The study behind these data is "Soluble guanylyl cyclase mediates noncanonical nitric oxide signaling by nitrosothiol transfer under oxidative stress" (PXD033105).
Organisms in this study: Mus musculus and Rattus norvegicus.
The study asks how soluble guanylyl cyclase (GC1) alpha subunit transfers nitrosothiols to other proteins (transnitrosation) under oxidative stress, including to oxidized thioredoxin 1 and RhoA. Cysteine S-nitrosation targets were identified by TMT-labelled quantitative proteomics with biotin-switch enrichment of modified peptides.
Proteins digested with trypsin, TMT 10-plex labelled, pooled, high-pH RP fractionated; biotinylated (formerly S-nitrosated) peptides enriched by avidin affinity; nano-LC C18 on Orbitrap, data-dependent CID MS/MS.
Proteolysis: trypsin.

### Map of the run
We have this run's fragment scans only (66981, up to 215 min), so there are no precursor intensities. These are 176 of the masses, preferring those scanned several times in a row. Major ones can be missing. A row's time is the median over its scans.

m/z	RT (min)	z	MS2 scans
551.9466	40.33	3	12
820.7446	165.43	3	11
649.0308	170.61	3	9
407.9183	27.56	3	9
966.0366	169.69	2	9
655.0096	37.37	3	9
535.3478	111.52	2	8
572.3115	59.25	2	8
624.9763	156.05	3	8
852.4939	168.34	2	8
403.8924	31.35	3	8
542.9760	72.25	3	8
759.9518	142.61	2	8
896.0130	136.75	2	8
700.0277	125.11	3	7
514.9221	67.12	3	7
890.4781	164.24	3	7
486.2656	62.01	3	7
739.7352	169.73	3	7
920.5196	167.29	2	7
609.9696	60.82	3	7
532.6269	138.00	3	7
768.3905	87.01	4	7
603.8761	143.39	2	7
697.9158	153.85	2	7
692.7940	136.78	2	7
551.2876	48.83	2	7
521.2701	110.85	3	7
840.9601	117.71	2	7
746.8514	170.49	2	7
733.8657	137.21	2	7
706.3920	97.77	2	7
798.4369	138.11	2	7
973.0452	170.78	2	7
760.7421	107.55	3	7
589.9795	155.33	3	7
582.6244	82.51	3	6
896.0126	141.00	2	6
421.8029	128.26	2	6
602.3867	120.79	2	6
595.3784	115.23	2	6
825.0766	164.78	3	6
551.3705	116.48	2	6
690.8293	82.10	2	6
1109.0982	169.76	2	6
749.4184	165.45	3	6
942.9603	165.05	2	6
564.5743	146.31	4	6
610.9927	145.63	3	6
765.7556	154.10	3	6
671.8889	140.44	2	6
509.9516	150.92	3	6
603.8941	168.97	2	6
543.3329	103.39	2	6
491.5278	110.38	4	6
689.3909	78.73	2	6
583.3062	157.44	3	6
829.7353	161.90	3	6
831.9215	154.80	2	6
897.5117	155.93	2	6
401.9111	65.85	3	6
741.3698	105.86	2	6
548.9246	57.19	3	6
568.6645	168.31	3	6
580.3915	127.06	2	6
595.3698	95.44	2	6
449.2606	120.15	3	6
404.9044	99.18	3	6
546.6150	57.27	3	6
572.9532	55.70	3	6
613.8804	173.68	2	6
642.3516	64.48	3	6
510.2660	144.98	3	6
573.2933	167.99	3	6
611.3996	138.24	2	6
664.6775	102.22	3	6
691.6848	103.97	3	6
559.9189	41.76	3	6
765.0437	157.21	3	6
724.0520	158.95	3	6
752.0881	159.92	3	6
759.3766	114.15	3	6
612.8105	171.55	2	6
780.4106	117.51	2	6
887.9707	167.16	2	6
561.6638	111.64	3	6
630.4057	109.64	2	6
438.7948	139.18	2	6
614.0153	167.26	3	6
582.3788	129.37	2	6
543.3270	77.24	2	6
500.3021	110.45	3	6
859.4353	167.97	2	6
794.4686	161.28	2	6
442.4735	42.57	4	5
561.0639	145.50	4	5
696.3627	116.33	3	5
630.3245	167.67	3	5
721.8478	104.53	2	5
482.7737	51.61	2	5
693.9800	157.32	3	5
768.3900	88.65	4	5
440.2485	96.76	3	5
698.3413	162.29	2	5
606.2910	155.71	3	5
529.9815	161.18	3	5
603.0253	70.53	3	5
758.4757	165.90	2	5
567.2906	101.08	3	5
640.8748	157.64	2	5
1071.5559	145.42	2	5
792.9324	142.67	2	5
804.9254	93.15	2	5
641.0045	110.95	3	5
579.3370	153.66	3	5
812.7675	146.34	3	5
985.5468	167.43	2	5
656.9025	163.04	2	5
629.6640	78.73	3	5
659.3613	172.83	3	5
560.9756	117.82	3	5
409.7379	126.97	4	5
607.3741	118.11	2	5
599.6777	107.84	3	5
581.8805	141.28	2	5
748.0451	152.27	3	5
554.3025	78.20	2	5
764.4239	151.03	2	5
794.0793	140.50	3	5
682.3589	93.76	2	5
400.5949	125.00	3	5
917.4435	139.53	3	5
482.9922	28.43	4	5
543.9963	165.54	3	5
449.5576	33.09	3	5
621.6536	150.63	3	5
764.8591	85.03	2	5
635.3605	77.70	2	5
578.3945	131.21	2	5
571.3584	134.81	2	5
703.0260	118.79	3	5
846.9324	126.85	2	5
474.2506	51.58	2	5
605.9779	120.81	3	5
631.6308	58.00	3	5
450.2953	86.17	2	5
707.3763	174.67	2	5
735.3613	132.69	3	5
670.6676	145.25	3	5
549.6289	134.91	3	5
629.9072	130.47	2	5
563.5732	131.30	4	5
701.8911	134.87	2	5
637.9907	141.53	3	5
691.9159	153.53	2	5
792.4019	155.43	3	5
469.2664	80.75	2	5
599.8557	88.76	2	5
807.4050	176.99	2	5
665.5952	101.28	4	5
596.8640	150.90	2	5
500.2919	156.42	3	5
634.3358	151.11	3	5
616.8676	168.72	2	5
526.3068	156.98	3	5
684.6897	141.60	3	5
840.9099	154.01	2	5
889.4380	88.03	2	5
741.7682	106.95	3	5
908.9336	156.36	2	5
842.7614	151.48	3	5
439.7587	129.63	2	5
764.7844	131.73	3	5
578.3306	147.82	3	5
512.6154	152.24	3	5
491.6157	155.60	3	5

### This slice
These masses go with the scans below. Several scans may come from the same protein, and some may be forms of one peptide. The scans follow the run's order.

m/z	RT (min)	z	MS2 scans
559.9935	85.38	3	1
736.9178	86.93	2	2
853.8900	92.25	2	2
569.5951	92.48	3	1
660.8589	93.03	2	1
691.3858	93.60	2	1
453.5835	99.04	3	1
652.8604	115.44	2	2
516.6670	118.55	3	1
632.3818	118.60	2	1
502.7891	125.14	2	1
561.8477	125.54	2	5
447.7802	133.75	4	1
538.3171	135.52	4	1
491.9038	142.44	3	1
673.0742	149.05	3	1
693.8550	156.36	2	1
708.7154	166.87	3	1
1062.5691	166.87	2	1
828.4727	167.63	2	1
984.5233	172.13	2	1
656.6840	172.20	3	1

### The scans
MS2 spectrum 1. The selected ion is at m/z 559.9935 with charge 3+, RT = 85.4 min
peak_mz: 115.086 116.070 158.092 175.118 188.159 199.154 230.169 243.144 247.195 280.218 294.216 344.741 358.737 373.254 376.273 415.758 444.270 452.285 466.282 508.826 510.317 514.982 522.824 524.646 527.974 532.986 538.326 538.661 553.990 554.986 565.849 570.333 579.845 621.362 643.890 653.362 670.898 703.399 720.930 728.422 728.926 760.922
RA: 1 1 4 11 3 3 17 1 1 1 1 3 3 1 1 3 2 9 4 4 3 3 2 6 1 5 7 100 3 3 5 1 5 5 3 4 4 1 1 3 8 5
Fragment assignments:
m/z 175.118: y1 +R
m/z 373.254: y3 +VV
m/z 294.216: b1 2+ +(+229.16)-K(+229.16)
m/z 358.737: b2 2+ +E
m/z 415.758: b3 2+ +N
m/z 466.282: b4 2+ +T
m/z 522.824: b5 2+ +L
m/z 579.845: b6 2+ +N
m/z 653.362: b7 2+ +M(+15.99)
m/z 158.092: y1-NH3
m/z 570.333: y5-CH4SO
m/z 538.661: precursor-CH4SO 3+
m/z 553.990: precursor-H2O 3+
m/z 230.169: cleaved tag
Match: (+229.16)-K(+229.16)ENTLNM(+15.99)VVR
Posterior probability: 99%
From: Serine protease HTRA1 (Htra1, Q9QZK5, Rattus norvegicus)

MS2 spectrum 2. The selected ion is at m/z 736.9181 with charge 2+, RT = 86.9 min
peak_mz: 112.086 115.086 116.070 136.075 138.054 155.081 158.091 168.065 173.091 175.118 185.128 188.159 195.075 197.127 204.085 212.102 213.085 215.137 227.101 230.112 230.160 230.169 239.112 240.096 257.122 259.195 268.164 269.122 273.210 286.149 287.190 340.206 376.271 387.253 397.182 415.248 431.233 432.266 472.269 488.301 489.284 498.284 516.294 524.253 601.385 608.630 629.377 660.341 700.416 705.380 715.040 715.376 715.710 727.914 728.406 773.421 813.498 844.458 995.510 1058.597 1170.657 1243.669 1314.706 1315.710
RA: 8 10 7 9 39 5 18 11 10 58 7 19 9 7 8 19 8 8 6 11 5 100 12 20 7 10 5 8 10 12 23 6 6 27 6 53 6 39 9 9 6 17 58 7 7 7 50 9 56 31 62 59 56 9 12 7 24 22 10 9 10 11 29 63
Fragment assignments:
m/z 175.118: y1 +R
m/z 431.233: y3 +QQ
m/z 660.341: y5 +TQ
m/z 773.421: y6 +L
m/z 844.458: y7 +A
m/z 1058.597: y9 +TL
m/z 287.190: b1 +(+229.16)-G
m/z 415.248: b2 +Q
m/z 516.294: b3 +T
m/z 629.377: b4 +L
m/z 700.416: b5 +A
m/z 813.498: b6 +L
m/z 1170.657: b9 +TQQ
m/z 158.091: y1-NH3
m/z 286.149: y2-NH3
m/z 498.284: b3-H2O
m/z 259.195: a1
m/z 387.253: a2
m/z 488.301: a3
m/z 601.385: a4
m/z 727.914: precursor-H2O 2+
m/z 728.406: precursor-NH3 2+
m/z 112.086: immonium R-NH3
m/z 230.169: cleaved tag
Match: (+229.16)-GQTLALTQQQR
Posterior probability: 99%
From: Calcium-transporting ATPase type 2C member 1 (Atp2c1, Q64566, Rattus norvegicus)

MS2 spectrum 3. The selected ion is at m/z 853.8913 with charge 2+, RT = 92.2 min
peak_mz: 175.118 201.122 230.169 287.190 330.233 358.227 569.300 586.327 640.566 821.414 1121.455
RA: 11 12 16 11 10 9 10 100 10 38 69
Fragment assignments:
m/z 175.118: y1 +R
m/z 586.327: y5
m/z 287.190: b1 +(+229.16)-G
m/z 358.227: b2 +A
m/z 1121.455: b9
m/z 569.300: y5-NH3
m/z 330.233: a2
m/z 201.122: internal-SL
m/z 230.169: cleaved tag
Match: (+229.16)-GAC(+45.99)GQGQEDPNSLR
Posterior probability: 90%
From: Serine protease HTRA1 (Htra1, Q9QZK5, Rattus norvegicus)

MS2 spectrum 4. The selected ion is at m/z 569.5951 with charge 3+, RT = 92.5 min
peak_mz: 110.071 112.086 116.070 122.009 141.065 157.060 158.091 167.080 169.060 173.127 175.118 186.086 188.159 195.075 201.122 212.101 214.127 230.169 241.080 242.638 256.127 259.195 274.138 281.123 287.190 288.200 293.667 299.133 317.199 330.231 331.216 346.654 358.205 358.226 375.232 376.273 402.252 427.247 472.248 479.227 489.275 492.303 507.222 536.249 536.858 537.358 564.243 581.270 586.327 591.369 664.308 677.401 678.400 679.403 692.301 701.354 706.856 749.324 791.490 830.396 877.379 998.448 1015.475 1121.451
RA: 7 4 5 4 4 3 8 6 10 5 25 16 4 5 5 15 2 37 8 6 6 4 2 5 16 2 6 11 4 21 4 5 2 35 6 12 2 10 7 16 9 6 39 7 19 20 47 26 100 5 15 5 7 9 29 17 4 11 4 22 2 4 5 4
Same neutral mass as scan 3, at another charge and at about the same time. Recurring here: that scan's b1, b2, b9, y1 and y5.
Fragment assignments:
m/z 175.118: y1 +R
m/z 288.200: y2 +L
m/z 375.232: y3 +S
m/z 489.275: y4 +N
m/z 586.327: y5 +P
m/z 293.667: y5 2+
m/z 701.354: y6 +D
m/z 830.396: y7 +E
m/z 1015.475: y9 +GQ
m/z 287.190: b1 +(+229.16)-G
m/z 358.226: b2 +A
m/z 507.222: b3 +C(+45.99)
m/z 564.243: b4 +G
m/z 692.301: b5 +Q
m/z 749.324: b6 +G
m/z 877.379: b7 +Q
m/z 1121.451: b9 +ED
m/z 158.091: y1-NH3
m/z 358.205: y3-NH3
m/z 472.248: y4-NH3
m/z 998.448: y9-NH3
m/z 259.195: a1
m/z 330.231: a2
m/z 479.227: a3
m/z 536.249: a4
m/z 664.308: a5
m/z 173.127: internal-SL-CO
m/z 186.086: internal-GQ
m/z 201.122: internal-SL
m/z 212.101: internal-PN
m/z 281.123: internal-PNS-H2O
m/z 299.133: internal-PNS
m/z 112.086: immonium R-NH3
m/z 230.169: cleaved tag
Match: (+229.16)-GAC(+45.99)GQGQEDPNSLR
Posterior probability: 99%
From: Serine protease HTRA1 (Htra1, Q9QZK5, Rattus norvegicus)

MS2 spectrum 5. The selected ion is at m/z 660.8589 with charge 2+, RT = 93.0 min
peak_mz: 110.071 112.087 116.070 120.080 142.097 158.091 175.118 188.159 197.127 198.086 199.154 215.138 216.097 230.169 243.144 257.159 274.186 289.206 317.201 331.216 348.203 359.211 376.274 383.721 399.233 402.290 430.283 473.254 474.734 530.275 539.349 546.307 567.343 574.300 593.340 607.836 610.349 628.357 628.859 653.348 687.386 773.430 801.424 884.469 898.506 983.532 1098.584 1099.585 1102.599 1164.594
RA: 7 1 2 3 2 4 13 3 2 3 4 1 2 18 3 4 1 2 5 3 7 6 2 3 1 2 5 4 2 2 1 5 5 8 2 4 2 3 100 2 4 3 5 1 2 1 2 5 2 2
Fragment assignments:
m/z 175.118: y1 +R
m/z 274.186: y2 +V
m/z 359.211: b1 +(+229.16)-E
m/z 473.254: b2 +N
m/z 574.300: b3 +T
m/z 687.386: b4 +L
m/z 801.424: b5 +N
m/z 158.091: y1-NH3
m/z 257.159: y2-NH3
m/z 898.506: y8-CH4SO
m/z 884.469: b6-CH4SO
m/z 983.532: b7-CH4SO
m/z 331.216: a1
m/z 546.307: a3
m/z 773.430: a5
m/z 628.859: precursor-CH4SO 2+
m/z 112.087: immonium R-NH3
m/z 230.169: cleaved tag
Match: (+229.16)-ENTLNM(+15.99)VVR
Posterior probability: 99%
From: Serine protease HTRA1 (Htra1, Q9QZK5, Rattus norvegicus)

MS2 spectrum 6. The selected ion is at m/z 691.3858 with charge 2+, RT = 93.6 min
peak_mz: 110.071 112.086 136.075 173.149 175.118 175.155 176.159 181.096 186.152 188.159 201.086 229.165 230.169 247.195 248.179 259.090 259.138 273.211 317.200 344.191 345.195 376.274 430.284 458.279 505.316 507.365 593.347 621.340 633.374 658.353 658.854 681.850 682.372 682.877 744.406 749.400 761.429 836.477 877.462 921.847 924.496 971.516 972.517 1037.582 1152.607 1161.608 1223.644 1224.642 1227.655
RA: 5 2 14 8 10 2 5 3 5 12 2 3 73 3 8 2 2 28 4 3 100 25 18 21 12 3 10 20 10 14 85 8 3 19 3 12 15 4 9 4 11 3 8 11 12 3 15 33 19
Fragment assignments:
m/z 376.274: y1 +K(+229.16)
m/z 505.316: y2 +E
m/z 633.374: y3 +Q
m/z 761.429: y4 +Q
m/z 924.496: y5 +Y
m/z 1037.582: y6 +L
m/z 345.195: b1 +(+229.16)-D
m/z 458.279: b2 +L
m/z 621.340: b3 +Y
m/z 749.400: b4 +Q
m/z 877.462: b5 +Q
m/z 744.406: y4-NH3
m/z 317.200: a1
m/z 430.284: a2
m/z 593.347: a3
m/z 682.877: precursor-NH3 2+
m/z 136.075: immonium Y
m/z 230.169: cleaved tag
Match: (+229.16)-DLYQQEK(+229.16)
Posterior probability: 99%
From: Calcium-transporting ATPase type 2C member 1 (Atp2c1, Q64566, Rattus norvegicus)

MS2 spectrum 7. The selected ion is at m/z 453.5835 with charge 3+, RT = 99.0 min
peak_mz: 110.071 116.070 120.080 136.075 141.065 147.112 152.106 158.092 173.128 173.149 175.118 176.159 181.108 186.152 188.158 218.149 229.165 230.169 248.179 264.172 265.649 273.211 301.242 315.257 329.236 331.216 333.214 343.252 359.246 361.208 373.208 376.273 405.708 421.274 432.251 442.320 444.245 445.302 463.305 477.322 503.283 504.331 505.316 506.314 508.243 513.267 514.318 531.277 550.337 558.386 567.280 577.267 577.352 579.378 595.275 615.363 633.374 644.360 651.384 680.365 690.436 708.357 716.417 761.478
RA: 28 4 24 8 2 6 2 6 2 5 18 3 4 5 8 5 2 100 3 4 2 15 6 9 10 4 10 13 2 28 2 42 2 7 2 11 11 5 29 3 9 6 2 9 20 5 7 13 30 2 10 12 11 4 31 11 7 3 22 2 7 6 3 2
Fragment assignments:
m/z 376.273: y1 +K(+229.16)
m/z 463.305: y2 +S
m/z 550.337: y3 +S
m/z 651.384: y4 +T
m/z 361.208: b1 +(+229.16)-M
m/z 508.243: b2 +M(+15.99)
m/z 595.275: b3 +S
m/z 708.357: b4 +L
m/z 359.246: y1-NH3
m/z 633.374: y4-H2O
m/z 444.245: b2-CH4SO
m/z 531.277: b3-CH4SO
m/z 577.267: b3-H2O
m/z 644.360: b4-CH4SO
m/z 333.214: a1
m/z 567.280: a3
m/z 680.365: a4
m/z 432.251: precursor-CH4SO 3+
m/z 230.169: cleaved tag
Match: (+229.16)-MM(+15.99)SLTSSK(+229.16)
Posterior probability: 98%
From: Serine protease HTRA1 (Htra1, Q9QZK5, Rattus norvegicus)

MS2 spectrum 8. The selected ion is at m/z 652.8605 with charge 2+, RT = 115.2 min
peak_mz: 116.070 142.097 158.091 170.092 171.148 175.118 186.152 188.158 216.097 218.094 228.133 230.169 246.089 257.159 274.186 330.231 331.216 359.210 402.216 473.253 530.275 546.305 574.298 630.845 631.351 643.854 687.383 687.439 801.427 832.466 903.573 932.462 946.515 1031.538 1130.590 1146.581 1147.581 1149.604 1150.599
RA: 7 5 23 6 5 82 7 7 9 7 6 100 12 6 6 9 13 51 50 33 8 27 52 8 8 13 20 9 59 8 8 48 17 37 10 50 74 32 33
Against scan 5, this peptide measures about 16.00 Da lighter. The peaks in common include scan 5's b1, b2, b3, b4, b5, y1 and y2.
Fragment assignments:
m/z 175.118: y1 +R
m/z 274.186: y2 +V
m/z 832.466: y7
m/z 946.515: y8 +N
m/z 359.210: b1 +(+229.16)-E
m/z 473.253: b2 +N
m/z 574.298: b3 +T
m/z 687.383: b4 +L
m/z 801.427: b5 +N
m/z 932.462: b6 +M
m/z 1031.538: b7 +V
m/z 1130.590: b8 +V
m/z 158.091: y1-NH3
m/z 257.159: y2-NH3
m/z 331.216: a1
m/z 546.305: a3
m/z 643.854: precursor-H2O 2+
m/z 216.097: internal-NT
m/z 218.094: internal-NM-CO
m/z 228.133: internal-LN
m/z 246.089: internal-NM
m/z 230.169: cleaved tag
Match: (+229.16)-ENTLNMVVR
Posterior probability: 99%
From: Serine protease HTRA1 (Htra1, Q9QZK5, Rattus norvegicus)

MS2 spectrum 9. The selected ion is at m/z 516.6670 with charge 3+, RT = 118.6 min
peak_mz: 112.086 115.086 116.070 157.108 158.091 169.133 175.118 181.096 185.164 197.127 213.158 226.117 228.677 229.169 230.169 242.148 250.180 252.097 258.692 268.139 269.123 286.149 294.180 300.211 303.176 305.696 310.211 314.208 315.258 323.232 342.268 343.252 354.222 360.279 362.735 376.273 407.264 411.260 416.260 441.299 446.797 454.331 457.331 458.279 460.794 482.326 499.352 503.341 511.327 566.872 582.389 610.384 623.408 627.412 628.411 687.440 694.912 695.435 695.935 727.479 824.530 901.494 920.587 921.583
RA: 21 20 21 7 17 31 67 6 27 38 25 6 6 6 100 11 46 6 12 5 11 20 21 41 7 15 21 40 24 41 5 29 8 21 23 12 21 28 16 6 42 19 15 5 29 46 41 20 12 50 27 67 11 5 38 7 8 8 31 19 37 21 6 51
Fragment assignments:
m/z 175.118: y1 +R
m/z 303.176: y2 +Q
m/z 416.260: y3 +L
m/z 628.411: y5 +IV
m/z 727.479: y6 +V
m/z 824.530: y7 +P
m/z 921.583: y8 +P
m/z 343.252: b1 +(+229.16)-L
m/z 499.352: b2 +R
m/z 250.180: b2 2+
m/z 627.412: b3 +Q
m/z 314.208: b3 2+
m/z 362.735: b4 2+ +P
m/z 411.260: b5 2+ +P
m/z 920.587: b6 +V
m/z 460.794: b6 2+
m/z 566.872: b8 2+ +IV
m/z 623.408: b9 2+ +L
m/z 687.440: b10 2+ +Q
m/z 157.108: y1-H2O
m/z 158.091: y1-NH3
m/z 286.149: y2-NH3
m/z 482.326: b2-NH3
m/z 610.384: b3-NH3
m/z 305.696: b3-NH3 2+
m/z 354.222: b4-NH3 2+
m/z 315.258: a1
m/z 169.133: internal-PV-CO
m/z 185.164: internal-VI-CO
m/z 197.127: internal-PV
m/z 213.158: internal-VI
m/z 226.117: internal-QP
m/z 242.148: internal-LQ
m/z 294.180: internal-PPV
m/z 310.211: internal-PVI
m/z 407.264: internal-PPVI
m/z 112.086: immonium R-NH3
m/z 230.169: cleaved tag
Match: (+229.16)-LRQPPVIVLQR
Posterior probability: 99%
From: Serine protease HTRA1 (Htra1, Q9QZK5, Rattus norvegicus)

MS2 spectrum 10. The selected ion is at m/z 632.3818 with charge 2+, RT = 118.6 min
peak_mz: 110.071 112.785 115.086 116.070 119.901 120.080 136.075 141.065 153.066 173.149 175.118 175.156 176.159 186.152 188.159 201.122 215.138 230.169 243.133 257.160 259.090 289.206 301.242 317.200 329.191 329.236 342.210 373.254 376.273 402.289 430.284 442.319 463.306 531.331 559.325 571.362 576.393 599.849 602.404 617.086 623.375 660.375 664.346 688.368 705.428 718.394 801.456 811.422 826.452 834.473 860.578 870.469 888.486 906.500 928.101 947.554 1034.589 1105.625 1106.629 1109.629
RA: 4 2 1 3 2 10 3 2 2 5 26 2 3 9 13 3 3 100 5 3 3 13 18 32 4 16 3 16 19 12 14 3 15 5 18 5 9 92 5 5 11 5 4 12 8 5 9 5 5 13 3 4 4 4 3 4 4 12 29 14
Fragment assignments:
m/z 376.273: y1 +K(+229.16)
m/z 463.306: y2 +S
m/z 576.393: y3 +L
m/z 705.428: y4 +E
m/z 834.473: y5 +E
m/z 947.554: y6 +L
m/z 317.200: b1 +(+229.16)-S
m/z 430.284: b2 +L
m/z 559.325: b3 +E
m/z 688.368: b4 +E
m/z 801.456: b5 +L
m/z 888.486: b6 +S
m/z 870.469: b6-H2O
m/z 289.206: a1
m/z 402.289: a2
m/z 531.331: a3
m/z 660.375: a4
m/z 623.375: precursor-H2O 2+
m/z 230.169: cleaved tag
Match: (+229.16)-SLEELSK(+229.16)
Posterior probability: 99%
From: Calcium-transporting ATPase type 2C member 1 (Atp2c1, Q64566, Rattus norvegicus)

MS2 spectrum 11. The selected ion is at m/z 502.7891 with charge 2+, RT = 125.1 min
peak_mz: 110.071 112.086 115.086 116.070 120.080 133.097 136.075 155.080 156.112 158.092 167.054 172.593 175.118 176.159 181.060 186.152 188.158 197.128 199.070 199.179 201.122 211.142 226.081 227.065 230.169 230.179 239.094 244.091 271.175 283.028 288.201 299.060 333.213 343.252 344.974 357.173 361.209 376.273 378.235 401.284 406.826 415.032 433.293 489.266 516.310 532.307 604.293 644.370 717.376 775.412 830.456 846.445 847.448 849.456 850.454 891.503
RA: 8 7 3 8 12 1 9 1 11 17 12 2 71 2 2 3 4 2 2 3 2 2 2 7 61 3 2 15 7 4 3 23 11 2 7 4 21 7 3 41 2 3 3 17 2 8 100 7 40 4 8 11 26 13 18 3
Fragment assignments:
m/z 175.118: y1 +R
m/z 288.201: y2 +L
m/z 401.284: y3 +L
m/z 644.370: y6 +DGA
m/z 361.209: b1 +(+229.16)-M
m/z 604.293: b4 +DGA
m/z 717.376: b5 +L
m/z 830.456: b6 +L
m/z 158.092: y1-NH3
m/z 271.175: y2-NH3
m/z 333.213: a1
m/z 244.091: internal-DGA
m/z 357.173: internal-DGAL
m/z 112.086: immonium R-NH3
m/z 230.169: cleaved tag
Match: (+229.16)-MDGALLR
Posterior probability: 80%
From: Ataxin 7 (Atxn7, A0A8I6G445, Rattus norvegicus), if the peptide is right

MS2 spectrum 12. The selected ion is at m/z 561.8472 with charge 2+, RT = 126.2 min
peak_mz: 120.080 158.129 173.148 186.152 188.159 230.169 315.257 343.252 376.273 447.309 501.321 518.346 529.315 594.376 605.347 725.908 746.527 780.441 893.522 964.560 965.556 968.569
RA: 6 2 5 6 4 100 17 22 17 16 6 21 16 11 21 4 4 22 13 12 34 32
Fragment assignments: -
Match: not identified

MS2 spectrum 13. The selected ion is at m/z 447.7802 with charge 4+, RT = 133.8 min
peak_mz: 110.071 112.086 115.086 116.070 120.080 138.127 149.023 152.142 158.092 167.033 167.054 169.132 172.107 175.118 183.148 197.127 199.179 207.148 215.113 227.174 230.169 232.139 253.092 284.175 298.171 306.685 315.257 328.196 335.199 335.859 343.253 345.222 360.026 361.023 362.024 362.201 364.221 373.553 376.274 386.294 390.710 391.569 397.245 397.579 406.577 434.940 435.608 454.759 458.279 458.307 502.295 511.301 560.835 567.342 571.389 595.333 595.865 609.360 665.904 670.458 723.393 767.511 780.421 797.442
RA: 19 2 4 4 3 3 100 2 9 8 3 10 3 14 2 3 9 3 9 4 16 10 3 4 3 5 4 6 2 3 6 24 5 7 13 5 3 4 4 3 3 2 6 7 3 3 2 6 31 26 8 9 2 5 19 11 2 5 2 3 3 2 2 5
Fragment assignments:
m/z 175.118: y1 +R
m/z 232.139: y2 +G
m/z 345.222: y3 +L
m/z 458.307: y4 +L
m/z 571.389: y5 +L
m/z 670.458: y6 +V
m/z 767.511: y7 +P
m/z 454.759: b6 2+
m/z 511.301: b7 2+ +L
m/z 373.553: b8 3+ +P
m/z 609.360: b9 2+ +V
m/z 406.577: b9 3+
m/z 665.904: b10 2+ +L
m/z 158.092: y1-NH3
m/z 215.113: y2-NH3
m/z 328.196: y3-NH3
m/z 502.295: b7-H2O 2+
m/z 110.071: immonium H
m/z 112.086: immonium R-NH3
m/z 230.169: cleaved tag
Match: IDHQGK(+229.16)LPVLLLGR
Posterior probability: 99%
From: Serine protease HTRA1 (Htra1, Q9QZK5, Rattus norvegicus)

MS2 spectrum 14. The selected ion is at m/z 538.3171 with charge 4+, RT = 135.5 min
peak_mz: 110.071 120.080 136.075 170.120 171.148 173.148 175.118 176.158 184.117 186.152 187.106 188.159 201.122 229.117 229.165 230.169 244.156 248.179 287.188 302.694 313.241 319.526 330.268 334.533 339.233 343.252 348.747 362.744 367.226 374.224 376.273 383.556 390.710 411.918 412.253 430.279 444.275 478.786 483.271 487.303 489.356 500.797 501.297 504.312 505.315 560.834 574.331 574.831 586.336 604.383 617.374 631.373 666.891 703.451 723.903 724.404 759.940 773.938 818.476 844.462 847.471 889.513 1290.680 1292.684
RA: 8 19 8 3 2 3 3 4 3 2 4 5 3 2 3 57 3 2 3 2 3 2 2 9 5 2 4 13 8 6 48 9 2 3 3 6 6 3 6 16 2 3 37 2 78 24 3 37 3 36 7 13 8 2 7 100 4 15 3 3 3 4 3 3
Fragment assignments:
m/z 376.273: y1 +K(+229.16)
m/z 505.315: y2 +E
m/z 604.383: y3 +V
m/z 302.694: y3 2+
m/z 703.451: y4 +V
m/z 818.476: y5 +D
m/z 889.513: y6 +A
m/z 367.226: b1 +(+229.16)-H
m/z 184.117: b1 2+
m/z 362.744: b2 2+ +K(+229.16)
m/z 444.275: b3 2+ +Y
m/z 501.297: b4 2+ +N
m/z 334.533: b4 3+
m/z 574.831: b5 2+ +F
m/z 383.556: b5 3+
m/z 631.373: b6 2+ +I
m/z 666.891: b7 2+ +A
m/z 724.404: b8 2+ +D
m/z 483.271: b8 3+
m/z 773.938: b9 2+ +V
m/z 487.303: y2-H2O
m/z 244.156: y2-H2O 2+
m/z 339.233: a1
m/z 201.122: internal-VE-CO
m/z 229.117: internal-VE
m/z 110.071: immonium H
m/z 120.080: immonium F
m/z 136.075: immonium Y
m/z 230.169: cleaved tag
Match: (+229.16)-HK(+229.16)YNFIADVVEK(+229.16)
Posterior probability: 99%
From: Serine protease HTRA1 (Htra1, Q9QZK5, Rattus norvegicus)

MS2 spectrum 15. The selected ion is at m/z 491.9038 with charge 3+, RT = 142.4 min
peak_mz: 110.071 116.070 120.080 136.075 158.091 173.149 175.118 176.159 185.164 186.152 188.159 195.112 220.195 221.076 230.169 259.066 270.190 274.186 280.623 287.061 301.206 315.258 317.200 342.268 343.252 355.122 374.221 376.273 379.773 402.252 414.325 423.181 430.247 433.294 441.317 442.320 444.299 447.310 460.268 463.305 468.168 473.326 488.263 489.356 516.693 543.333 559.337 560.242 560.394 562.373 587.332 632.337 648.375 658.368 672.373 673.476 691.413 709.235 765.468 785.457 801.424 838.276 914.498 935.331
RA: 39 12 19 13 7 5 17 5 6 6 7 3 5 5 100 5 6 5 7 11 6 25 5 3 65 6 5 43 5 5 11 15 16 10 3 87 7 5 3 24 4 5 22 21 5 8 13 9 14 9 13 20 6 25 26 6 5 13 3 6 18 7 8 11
Fragment assignments:
m/z 175.118: y1 +R
m/z 274.186: y2 +V
m/z 423.181: y3 +C(+45.99)
m/z 560.242: y4 +H
m/z 280.623: y4 2+
m/z 709.235: y5 +C(+45.99)
m/z 355.122: y5 2+
m/z 838.276: y6 +E
m/z 935.331: y7 +P
m/z 468.168: y7 2+
m/z 516.693: y8 2+ +P
m/z 343.252: b1 +(+229.16)-L
m/z 442.320: b2 +V
m/z 765.468: b5 +PPE
m/z 158.091: y1-NH3
m/z 315.258: a1
m/z 414.325: a2
m/z 110.071: immonium H
m/z 230.169: cleaved tag
Match: (+229.16)-LVPPEC(+45.99)HC(+45.99)VR
Posterior probability: 99%
From: Calcium-transporting ATPase type 2C member 1 (Atp2c1, Q64566, Rattus norvegicus)

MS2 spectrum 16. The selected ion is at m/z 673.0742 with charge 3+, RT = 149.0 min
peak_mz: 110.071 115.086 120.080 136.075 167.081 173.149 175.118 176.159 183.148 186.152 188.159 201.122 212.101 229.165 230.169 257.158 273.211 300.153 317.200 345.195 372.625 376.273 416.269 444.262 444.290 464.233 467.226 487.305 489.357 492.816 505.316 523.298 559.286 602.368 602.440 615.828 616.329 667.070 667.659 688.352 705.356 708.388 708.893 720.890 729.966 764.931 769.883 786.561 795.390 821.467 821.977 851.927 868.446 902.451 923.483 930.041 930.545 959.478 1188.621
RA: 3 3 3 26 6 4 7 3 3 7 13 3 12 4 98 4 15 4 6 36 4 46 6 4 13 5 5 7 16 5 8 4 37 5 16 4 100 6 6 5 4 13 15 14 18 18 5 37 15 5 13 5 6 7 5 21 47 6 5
Fragment assignments:
m/z 376.273: y1 +K(+229.16)
m/z 489.357: y2 +I
m/z 602.440: y3 +L
m/z 786.561: y5 +IA
m/z 729.966: y9 2+
m/z 345.195: b1 +(+229.16)-D
m/z 444.262: b2 +V
m/z 559.286: b3 +D
m/z 523.298: b5 2+ +EK(+229.16)
m/z 616.329: b7 2+ +AD
m/z 708.388: b9 2+ +IA
m/z 764.931: b10 2+ +L
m/z 821.467: b11 2+ +I
m/z 317.200: a1
m/z 416.269: a2
m/z 667.070: precursor-H2O 3+
m/z 300.153: internal-ADI
m/z 487.305: internal-EK(+229.16)
m/z 230.169: cleaved tag
m/z 708.893: b9 2+ isotope
Match: (+229.16)-DVDEK(+229.16)ADIALIK(+229.16)
Posterior probability: 99%
From: Serine protease HTRA1 (Htra1, Q9QZK5, Rattus norvegicus)

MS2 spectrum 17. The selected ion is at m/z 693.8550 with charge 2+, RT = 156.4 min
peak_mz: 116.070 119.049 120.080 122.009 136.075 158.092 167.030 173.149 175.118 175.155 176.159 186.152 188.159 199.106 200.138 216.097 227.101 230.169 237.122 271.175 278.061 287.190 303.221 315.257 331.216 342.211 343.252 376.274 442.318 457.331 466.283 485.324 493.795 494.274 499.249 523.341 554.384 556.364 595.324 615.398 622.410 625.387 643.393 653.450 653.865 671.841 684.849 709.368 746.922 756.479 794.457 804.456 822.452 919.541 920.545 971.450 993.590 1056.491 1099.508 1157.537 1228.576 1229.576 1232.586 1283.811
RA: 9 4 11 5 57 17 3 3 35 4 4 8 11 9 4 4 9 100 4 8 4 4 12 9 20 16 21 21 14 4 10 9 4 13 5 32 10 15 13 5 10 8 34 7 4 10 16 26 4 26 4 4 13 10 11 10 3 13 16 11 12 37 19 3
Fragment assignments:
m/z 175.118: y1 +R
m/z 1056.491: y8
m/z 331.216: b1 +(+229.16)-T
m/z 494.274: b2 +Y
m/z 595.324: b3 +T
m/z 709.368: b4 +N
m/z 822.452: b5 +L
m/z 971.450: b6 +C(+45.99)
m/z 1099.508: b7 +Q
m/z 158.092: y1-NH3
m/z 271.175: y2-NH3
m/z 303.221: a1
m/z 466.283: a2
m/z 794.457: a5
m/z 684.849: precursor-H2O 2+
m/z 136.075: immonium Y
m/z 230.169: cleaved tag
Match: (+229.16)-TYTNLC(+45.99)QLR
Posterior probability: 99%
From: Serine protease HTRA1 (Htra1, Q9QZK5, Rattus norvegicus)

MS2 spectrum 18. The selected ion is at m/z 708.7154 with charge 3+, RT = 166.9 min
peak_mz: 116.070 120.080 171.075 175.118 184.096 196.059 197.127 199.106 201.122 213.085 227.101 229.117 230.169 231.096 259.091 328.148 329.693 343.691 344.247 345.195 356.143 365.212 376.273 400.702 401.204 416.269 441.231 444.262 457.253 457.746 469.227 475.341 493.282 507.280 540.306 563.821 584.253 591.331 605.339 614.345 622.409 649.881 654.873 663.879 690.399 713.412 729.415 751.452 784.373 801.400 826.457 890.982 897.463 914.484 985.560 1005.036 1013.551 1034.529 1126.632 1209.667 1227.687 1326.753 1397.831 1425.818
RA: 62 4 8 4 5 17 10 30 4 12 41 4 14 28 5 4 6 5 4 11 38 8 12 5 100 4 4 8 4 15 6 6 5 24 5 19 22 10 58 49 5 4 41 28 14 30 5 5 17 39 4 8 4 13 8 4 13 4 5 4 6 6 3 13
Fragment assignments:
m/z 116.070: y1 +P
m/z 231.096: y2 +D
m/z 343.691: b4 2+
m/z 801.400: b5 +D
m/z 401.204: b5 2+
m/z 914.484: b6 +I
m/z 457.746: b6 2+
m/z 1013.551: b7 +V
m/z 507.280: b7 2+
m/z 1126.632: b8 +I
m/z 563.821: b8 2+
m/z 1227.687: b9 +T
m/z 614.345: b9 2+
m/z 1326.753: b10 +V
m/z 663.879: b10 2+
m/z 1425.818: b11 +V
m/z 713.412: b11 2+
m/z 826.457: b13 2+ +PE
m/z 890.982: b14 2+ +E
m/z 1005.036: b16 2+ +ID
m/z 213.085: y2-H2O
m/z 584.253: y5-H2O
m/z 540.306: b3-NH3
m/z 784.373: b5-NH3
m/z 1209.667: b9-H2O
m/z 605.339: b9-H2O 2+
m/z 654.873: b10-H2O 2+
m/z 985.560: a7
m/z 1397.831: a11
m/z 197.127: internal-VP
m/z 199.106: internal-PE-CO
m/z 201.122: internal-TV
m/z 227.101: internal-PE
m/z 229.117: internal-DI
m/z 259.091: internal-EE
m/z 356.143: internal-PEE
m/z 469.227: internal-PEEI
m/z 230.169: cleaved tag
Match: (+229.16)-RGNEDIVITVVPEEIDP
Posterior probability: 99%
From: Serine protease HTRA1 (Htra1, Q9QZK5, Rattus norvegicus)

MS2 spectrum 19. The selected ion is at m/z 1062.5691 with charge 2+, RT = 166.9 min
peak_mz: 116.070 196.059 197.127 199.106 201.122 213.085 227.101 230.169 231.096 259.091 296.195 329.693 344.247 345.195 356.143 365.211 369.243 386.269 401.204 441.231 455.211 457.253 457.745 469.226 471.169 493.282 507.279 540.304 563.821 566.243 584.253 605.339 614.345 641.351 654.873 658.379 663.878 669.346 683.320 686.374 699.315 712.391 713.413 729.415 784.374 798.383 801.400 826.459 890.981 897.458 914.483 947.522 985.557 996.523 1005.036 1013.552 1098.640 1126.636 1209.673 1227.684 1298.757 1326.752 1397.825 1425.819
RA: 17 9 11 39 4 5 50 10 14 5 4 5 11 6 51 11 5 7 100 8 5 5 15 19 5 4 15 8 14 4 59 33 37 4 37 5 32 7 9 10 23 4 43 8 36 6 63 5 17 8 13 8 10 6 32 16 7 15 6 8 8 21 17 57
The same neutral mass as scan 18, at another charge and at about the same time. The peaks in common include that scan's b10 2+, b11, b11 2+, b13 2+, b14 2+, b16 2+, y1 and y2.
Fragment assignments:
m/z 116.070: y1 +P
m/z 231.096: y2 +D
m/z 699.315: y6
m/z 798.383: y7 +V
m/z 897.458: y8 +V
m/z 386.269: b1 +(+229.16)-R
m/z 686.374: b4 +GNE
m/z 801.400: b5 +D
m/z 914.483: b6 +I
m/z 1013.552: b7 +V
m/z 1126.636: b8 +I
m/z 563.821: b8 2+
m/z 1227.684: b9 +T
m/z 614.345: b9 2+
m/z 1326.752: b10 +V
m/z 663.878: b10 2+
m/z 1425.819: b11 +V
m/z 713.413: b11 2+
m/z 826.459: b13 2+ +PE
m/z 890.981: b14 2+ +E
m/z 947.522: b15 2+ +I
m/z 1005.036: b16 2+ +D
m/z 213.085: y2-H2O
m/z 455.211: y4-H2O
m/z 584.253: y5-H2O
m/z 540.304: b3-NH3
m/z 669.346: b4-NH3
m/z 784.374: b5-NH3
m/z 996.523: b7-NH3
m/z 1209.673: b9-H2O
m/z 605.339: b9-H2O 2+
m/z 654.873: b10-H2O 2+
m/z 658.379: a4
m/z 985.557: a7
m/z 1098.640: a8
m/z 1298.757: a10
m/z 1397.825: a11
m/z 197.127: internal-VP
m/z 199.106: internal-PE-CO
m/z 201.122: internal-TV
m/z 227.101: internal-PE
m/z 259.091: internal-EE
m/z 296.195: internal-VVP
m/z 356.143: internal-PEE
m/z 469.226: internal-PEEI
m/z 230.169: cleaved tag
Match: (+229.16)-RGNEDIVITVVPEEIDP
Posterior probability: 99%
From: Serine protease HTRA1 (Htra1, Q9QZK5, Rattus norvegicus)

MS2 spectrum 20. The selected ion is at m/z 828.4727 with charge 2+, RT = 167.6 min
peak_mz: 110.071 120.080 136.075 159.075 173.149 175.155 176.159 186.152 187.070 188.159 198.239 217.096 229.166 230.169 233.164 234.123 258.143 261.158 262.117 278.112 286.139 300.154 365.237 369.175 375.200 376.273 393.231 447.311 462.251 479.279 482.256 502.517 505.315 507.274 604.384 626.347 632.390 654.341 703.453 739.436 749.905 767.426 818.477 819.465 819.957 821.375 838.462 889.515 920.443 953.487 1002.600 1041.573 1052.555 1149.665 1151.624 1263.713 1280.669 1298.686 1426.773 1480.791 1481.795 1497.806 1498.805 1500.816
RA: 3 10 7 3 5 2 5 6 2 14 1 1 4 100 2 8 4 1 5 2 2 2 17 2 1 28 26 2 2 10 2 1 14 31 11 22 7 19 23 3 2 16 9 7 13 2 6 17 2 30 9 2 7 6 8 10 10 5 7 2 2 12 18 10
Against scan 14, this peptide measures about 494.31 Da lighter. The peaks in common include that scan's y1, y2, y3, y4, y5 and y6.
Fragment assignments:
m/z 376.273: y1 +K(+229.16)
m/z 505.315: y2 +E
m/z 604.384: y3 +V
m/z 703.453: y4 +V
m/z 818.477: y5 +D
m/z 889.515: y6 +A
m/z 1002.600: y7 +I
m/z 1149.665: y8 +F
m/z 1263.713: y9 +N
m/z 393.231: b1 +(+229.16)-Y
m/z 507.274: b2 +N
m/z 654.341: b3 +F
m/z 767.426: b4 +I
m/z 838.462: b5 +A
m/z 953.487: b6 +D
m/z 1052.555: b7 +V
m/z 1151.624: b8 +V
m/z 1280.669: b9 +E
m/z 365.237: a1
m/z 479.279: a2
m/z 626.347: a3
m/z 819.465: precursor-H2O 2+
m/z 819.957: precursor-NH3 2+
m/z 159.075: internal-AD-CO
m/z 187.070: internal-AD
m/z 233.164: internal-FI-CO
m/z 234.123: internal-NF-CO
m/z 261.158: internal-FI
m/z 262.117: internal-NF
m/z 286.139: internal-ADV
m/z 300.154: internal-IAD
m/z 375.200: internal-NFI
m/z 120.080: immonium F
m/z 136.075: immonium Y
m/z 230.169: cleaved tag
Match: (+229.16)-YNFIADVVEK(+229.16)
Posterior probability: 99%
From: Serine protease HTRA1 (Htra1, Q9QZK5, Rattus norvegicus) (or a close relative)

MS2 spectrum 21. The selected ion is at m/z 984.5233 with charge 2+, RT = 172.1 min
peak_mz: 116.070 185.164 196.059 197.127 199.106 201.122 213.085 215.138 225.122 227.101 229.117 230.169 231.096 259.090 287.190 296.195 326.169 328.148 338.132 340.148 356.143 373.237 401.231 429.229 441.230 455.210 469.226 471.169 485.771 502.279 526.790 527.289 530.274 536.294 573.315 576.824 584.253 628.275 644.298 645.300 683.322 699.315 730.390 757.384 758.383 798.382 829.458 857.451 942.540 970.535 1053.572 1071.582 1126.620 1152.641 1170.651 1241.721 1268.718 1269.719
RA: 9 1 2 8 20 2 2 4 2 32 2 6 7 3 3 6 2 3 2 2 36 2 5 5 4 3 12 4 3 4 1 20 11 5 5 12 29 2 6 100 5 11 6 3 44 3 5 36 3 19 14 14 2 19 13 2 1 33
Relative to scan 19, the neutral mass is about 156.09 Da lighter. The peaks in common include scan 19's y1, y2, y6 and y7. Shifted by that mass: scan 19's b4 to 530.274 (b3 here), b5 to 645.300 (b4 here), b6 to 758.383 (b5 here), b7 to 857.451 (b6 here), b8 to 970.535 (b7 here).
Fragment assignments:
m/z 116.070: y1 +P
m/z 231.096: y2 +D
m/z 699.315: y6
m/z 798.382: y7 +V
m/z 287.190: b1 +(+229.16)-G
m/z 401.231: b2 +N
m/z 530.274: b3 +E
m/z 645.300: b4 +D
m/z 758.383: b5 +I
m/z 857.451: b6 +V
m/z 970.535: b7 +I
m/z 1071.582: b8 +T
m/z 1170.651: b9 +V
m/z 1269.719: b10 +V
m/z 213.085: y2-H2O
m/z 326.169: y3-H2O
m/z 455.210: y4-H2O
m/z 584.253: y5-H2O
m/z 628.275: b4-NH3
m/z 1053.572: b8-H2O
m/z 1152.641: b9-H2O
m/z 373.237: a2
m/z 502.279: a3
m/z 730.390: a5
m/z 829.458: a6
m/z 942.540: a7
m/z 1241.721: a10
m/z 197.127: internal-VP
m/z 199.106: internal-PE-CO
m/z 201.122: internal-TV
m/z 215.138: internal-IT
m/z 227.101: internal-PE
m/z 229.117: internal-DI
m/z 259.090: internal-EE
m/z 296.195: internal-VVP
m/z 338.132: internal-PEE-H2O
m/z 356.143: internal-PEE
m/z 469.226: internal-PEEI
m/z 230.169: cleaved tag
Match: (+229.16)-GNEDIVITVVPEEIDP
Posterior probability: 90%
From: Serine protease HTRA1 (Htra1, Q9QZK5, Rattus norvegicus)

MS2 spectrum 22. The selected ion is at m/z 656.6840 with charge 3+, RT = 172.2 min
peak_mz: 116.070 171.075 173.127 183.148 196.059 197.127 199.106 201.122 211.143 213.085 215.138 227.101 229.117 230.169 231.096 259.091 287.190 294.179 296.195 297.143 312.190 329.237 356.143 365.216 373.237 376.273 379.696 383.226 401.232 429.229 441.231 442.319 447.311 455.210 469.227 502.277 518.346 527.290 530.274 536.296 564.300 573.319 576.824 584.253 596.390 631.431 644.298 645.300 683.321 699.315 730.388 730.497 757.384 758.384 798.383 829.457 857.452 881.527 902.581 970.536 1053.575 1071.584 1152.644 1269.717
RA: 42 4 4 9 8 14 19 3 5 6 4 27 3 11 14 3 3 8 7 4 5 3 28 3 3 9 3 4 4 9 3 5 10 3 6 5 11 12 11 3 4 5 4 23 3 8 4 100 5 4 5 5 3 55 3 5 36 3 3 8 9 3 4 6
The same neutral mass as scan 21, at another charge and at about the same time. The peaks in common include scan 21's b6, b7, b8, b10, y1, y2, y6 and y7.
Fragment assignments:
m/z 116.070: y1 +P
m/z 231.096: y2 +D
m/z 699.315: y6
m/z 798.383: y7 +V
m/z 287.190: b1 +(+229.16)-G
m/z 401.232: b2 +N
m/z 530.274: b3 +E
m/z 645.300: b4 +D
m/z 758.384: b5 +I
m/z 857.452: b6 +V
m/z 970.536: b7 +I
m/z 1071.584: b8 +T
m/z 1269.717: b10 +VV
m/z 213.085: y2-H2O
m/z 455.210: y4-H2O
m/z 584.253: y5-H2O
m/z 1053.575: b8-H2O
m/z 1152.644: b9-H2O
m/z 373.237: a2
m/z 502.277: a3
m/z 730.388: a5
m/z 829.457: a6
m/z 173.127: internal-TV-CO
m/z 197.127: internal-VP
m/z 199.106: internal-PE-CO
m/z 201.122: internal-TV
m/z 215.138: internal-IT
m/z 227.101: internal-PE
m/z 229.117: internal-DI
m/z 259.091: internal-EE
m/z 296.195: internal-VVP
m/z 356.143: internal-PEE
m/z 469.227: internal-PEEI
m/z 230.169: cleaved tag
Match: (+229.16)-GNEDIVITVVPEEIDP
Posterior probability: 99%
From: Serine protease HTRA1 (Htra1, Q9QZK5, Rattus norvegicus)

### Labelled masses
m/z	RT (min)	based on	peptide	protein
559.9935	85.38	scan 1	(+229.16)-K(+229.16)ENTLNM(+15.99)VVR	Htra1
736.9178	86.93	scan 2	(+229.16)-GQTLALTQQQR	Atp2c1
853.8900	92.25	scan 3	(+229.16)-GAC(+45.99)GQGQEDPNSLR	Htra1
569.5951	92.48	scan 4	(+229.16)-GAC(+45.99)GQGQEDPNSLR	Htra1
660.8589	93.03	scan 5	(+229.16)-ENTLNM(+15.99)VVR	Htra1
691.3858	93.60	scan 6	(+229.16)-DLYQQEK(+229.16)	Atp2c1
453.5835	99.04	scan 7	(+229.16)-MM(+15.99)SLTSSK(+229.16)	Htra1
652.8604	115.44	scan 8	(+229.16)-ENTLNMVVR	Htra1
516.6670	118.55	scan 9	(+229.16)-LRQPPVIVLQR	Htra1
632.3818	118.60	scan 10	(+229.16)-SLEELSK(+229.16)	Atp2c1
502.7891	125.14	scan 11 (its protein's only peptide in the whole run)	(+229.16)-MDGALLR (uncertain)	Atxn7, if the peptide is right (rests on one peptide)
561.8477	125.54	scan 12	unknown	-
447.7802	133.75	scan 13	IDHQGK(+229.16)LPVLLLGR	Htra1
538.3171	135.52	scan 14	(+229.16)-HK(+229.16)YNFIADVVEK(+229.16)	Htra1
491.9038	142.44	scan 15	(+229.16)-LVPPEC(+45.99)HC(+45.99)VR	Atp2c1
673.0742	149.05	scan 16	(+229.16)-DVDEK(+229.16)ADIALIK(+229.16)	Htra1
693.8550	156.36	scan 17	(+229.16)-TYTNLC(+45.99)QLR	Htra1
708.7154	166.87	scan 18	(+229.16)-RGNEDIVITVVPEEIDP	Htra1
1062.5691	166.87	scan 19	(+229.16)-RGNEDIVITVVPEEIDP	Htra1
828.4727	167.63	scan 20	(+229.16)-YNFIADVVEK(+229.16)	Htra1 (or a close relative)
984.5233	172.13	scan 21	(+229.16)-GNEDIVITVVPEEIDP	Htra1
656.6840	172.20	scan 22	(+229.16)-GNEDIVITVVPEEIDP	Htra1

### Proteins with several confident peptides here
- Scans 1, 3, 4, 5, 7, 8, 9, 13, 14, 16, 17, 18, 19, 20, 21 and 22: 12 peptides of Serine protease HTRA1 (Htra1, Q9QZK5, Rattus norvegicus). These scans cover residues 125-133, 142-178, 244-269, 387-394 and 454-480 of its 480 residues. 1 of the peptides could also come from a close relative.
- Scans 2, 6, 10 and 15: 4 peptides of Calcium-transporting ATPase type 2C member 1 (Atp2c1, Q64566, Rattus norvegicus). These scans cover residues 127-143 and 497-514 of its 919 residues.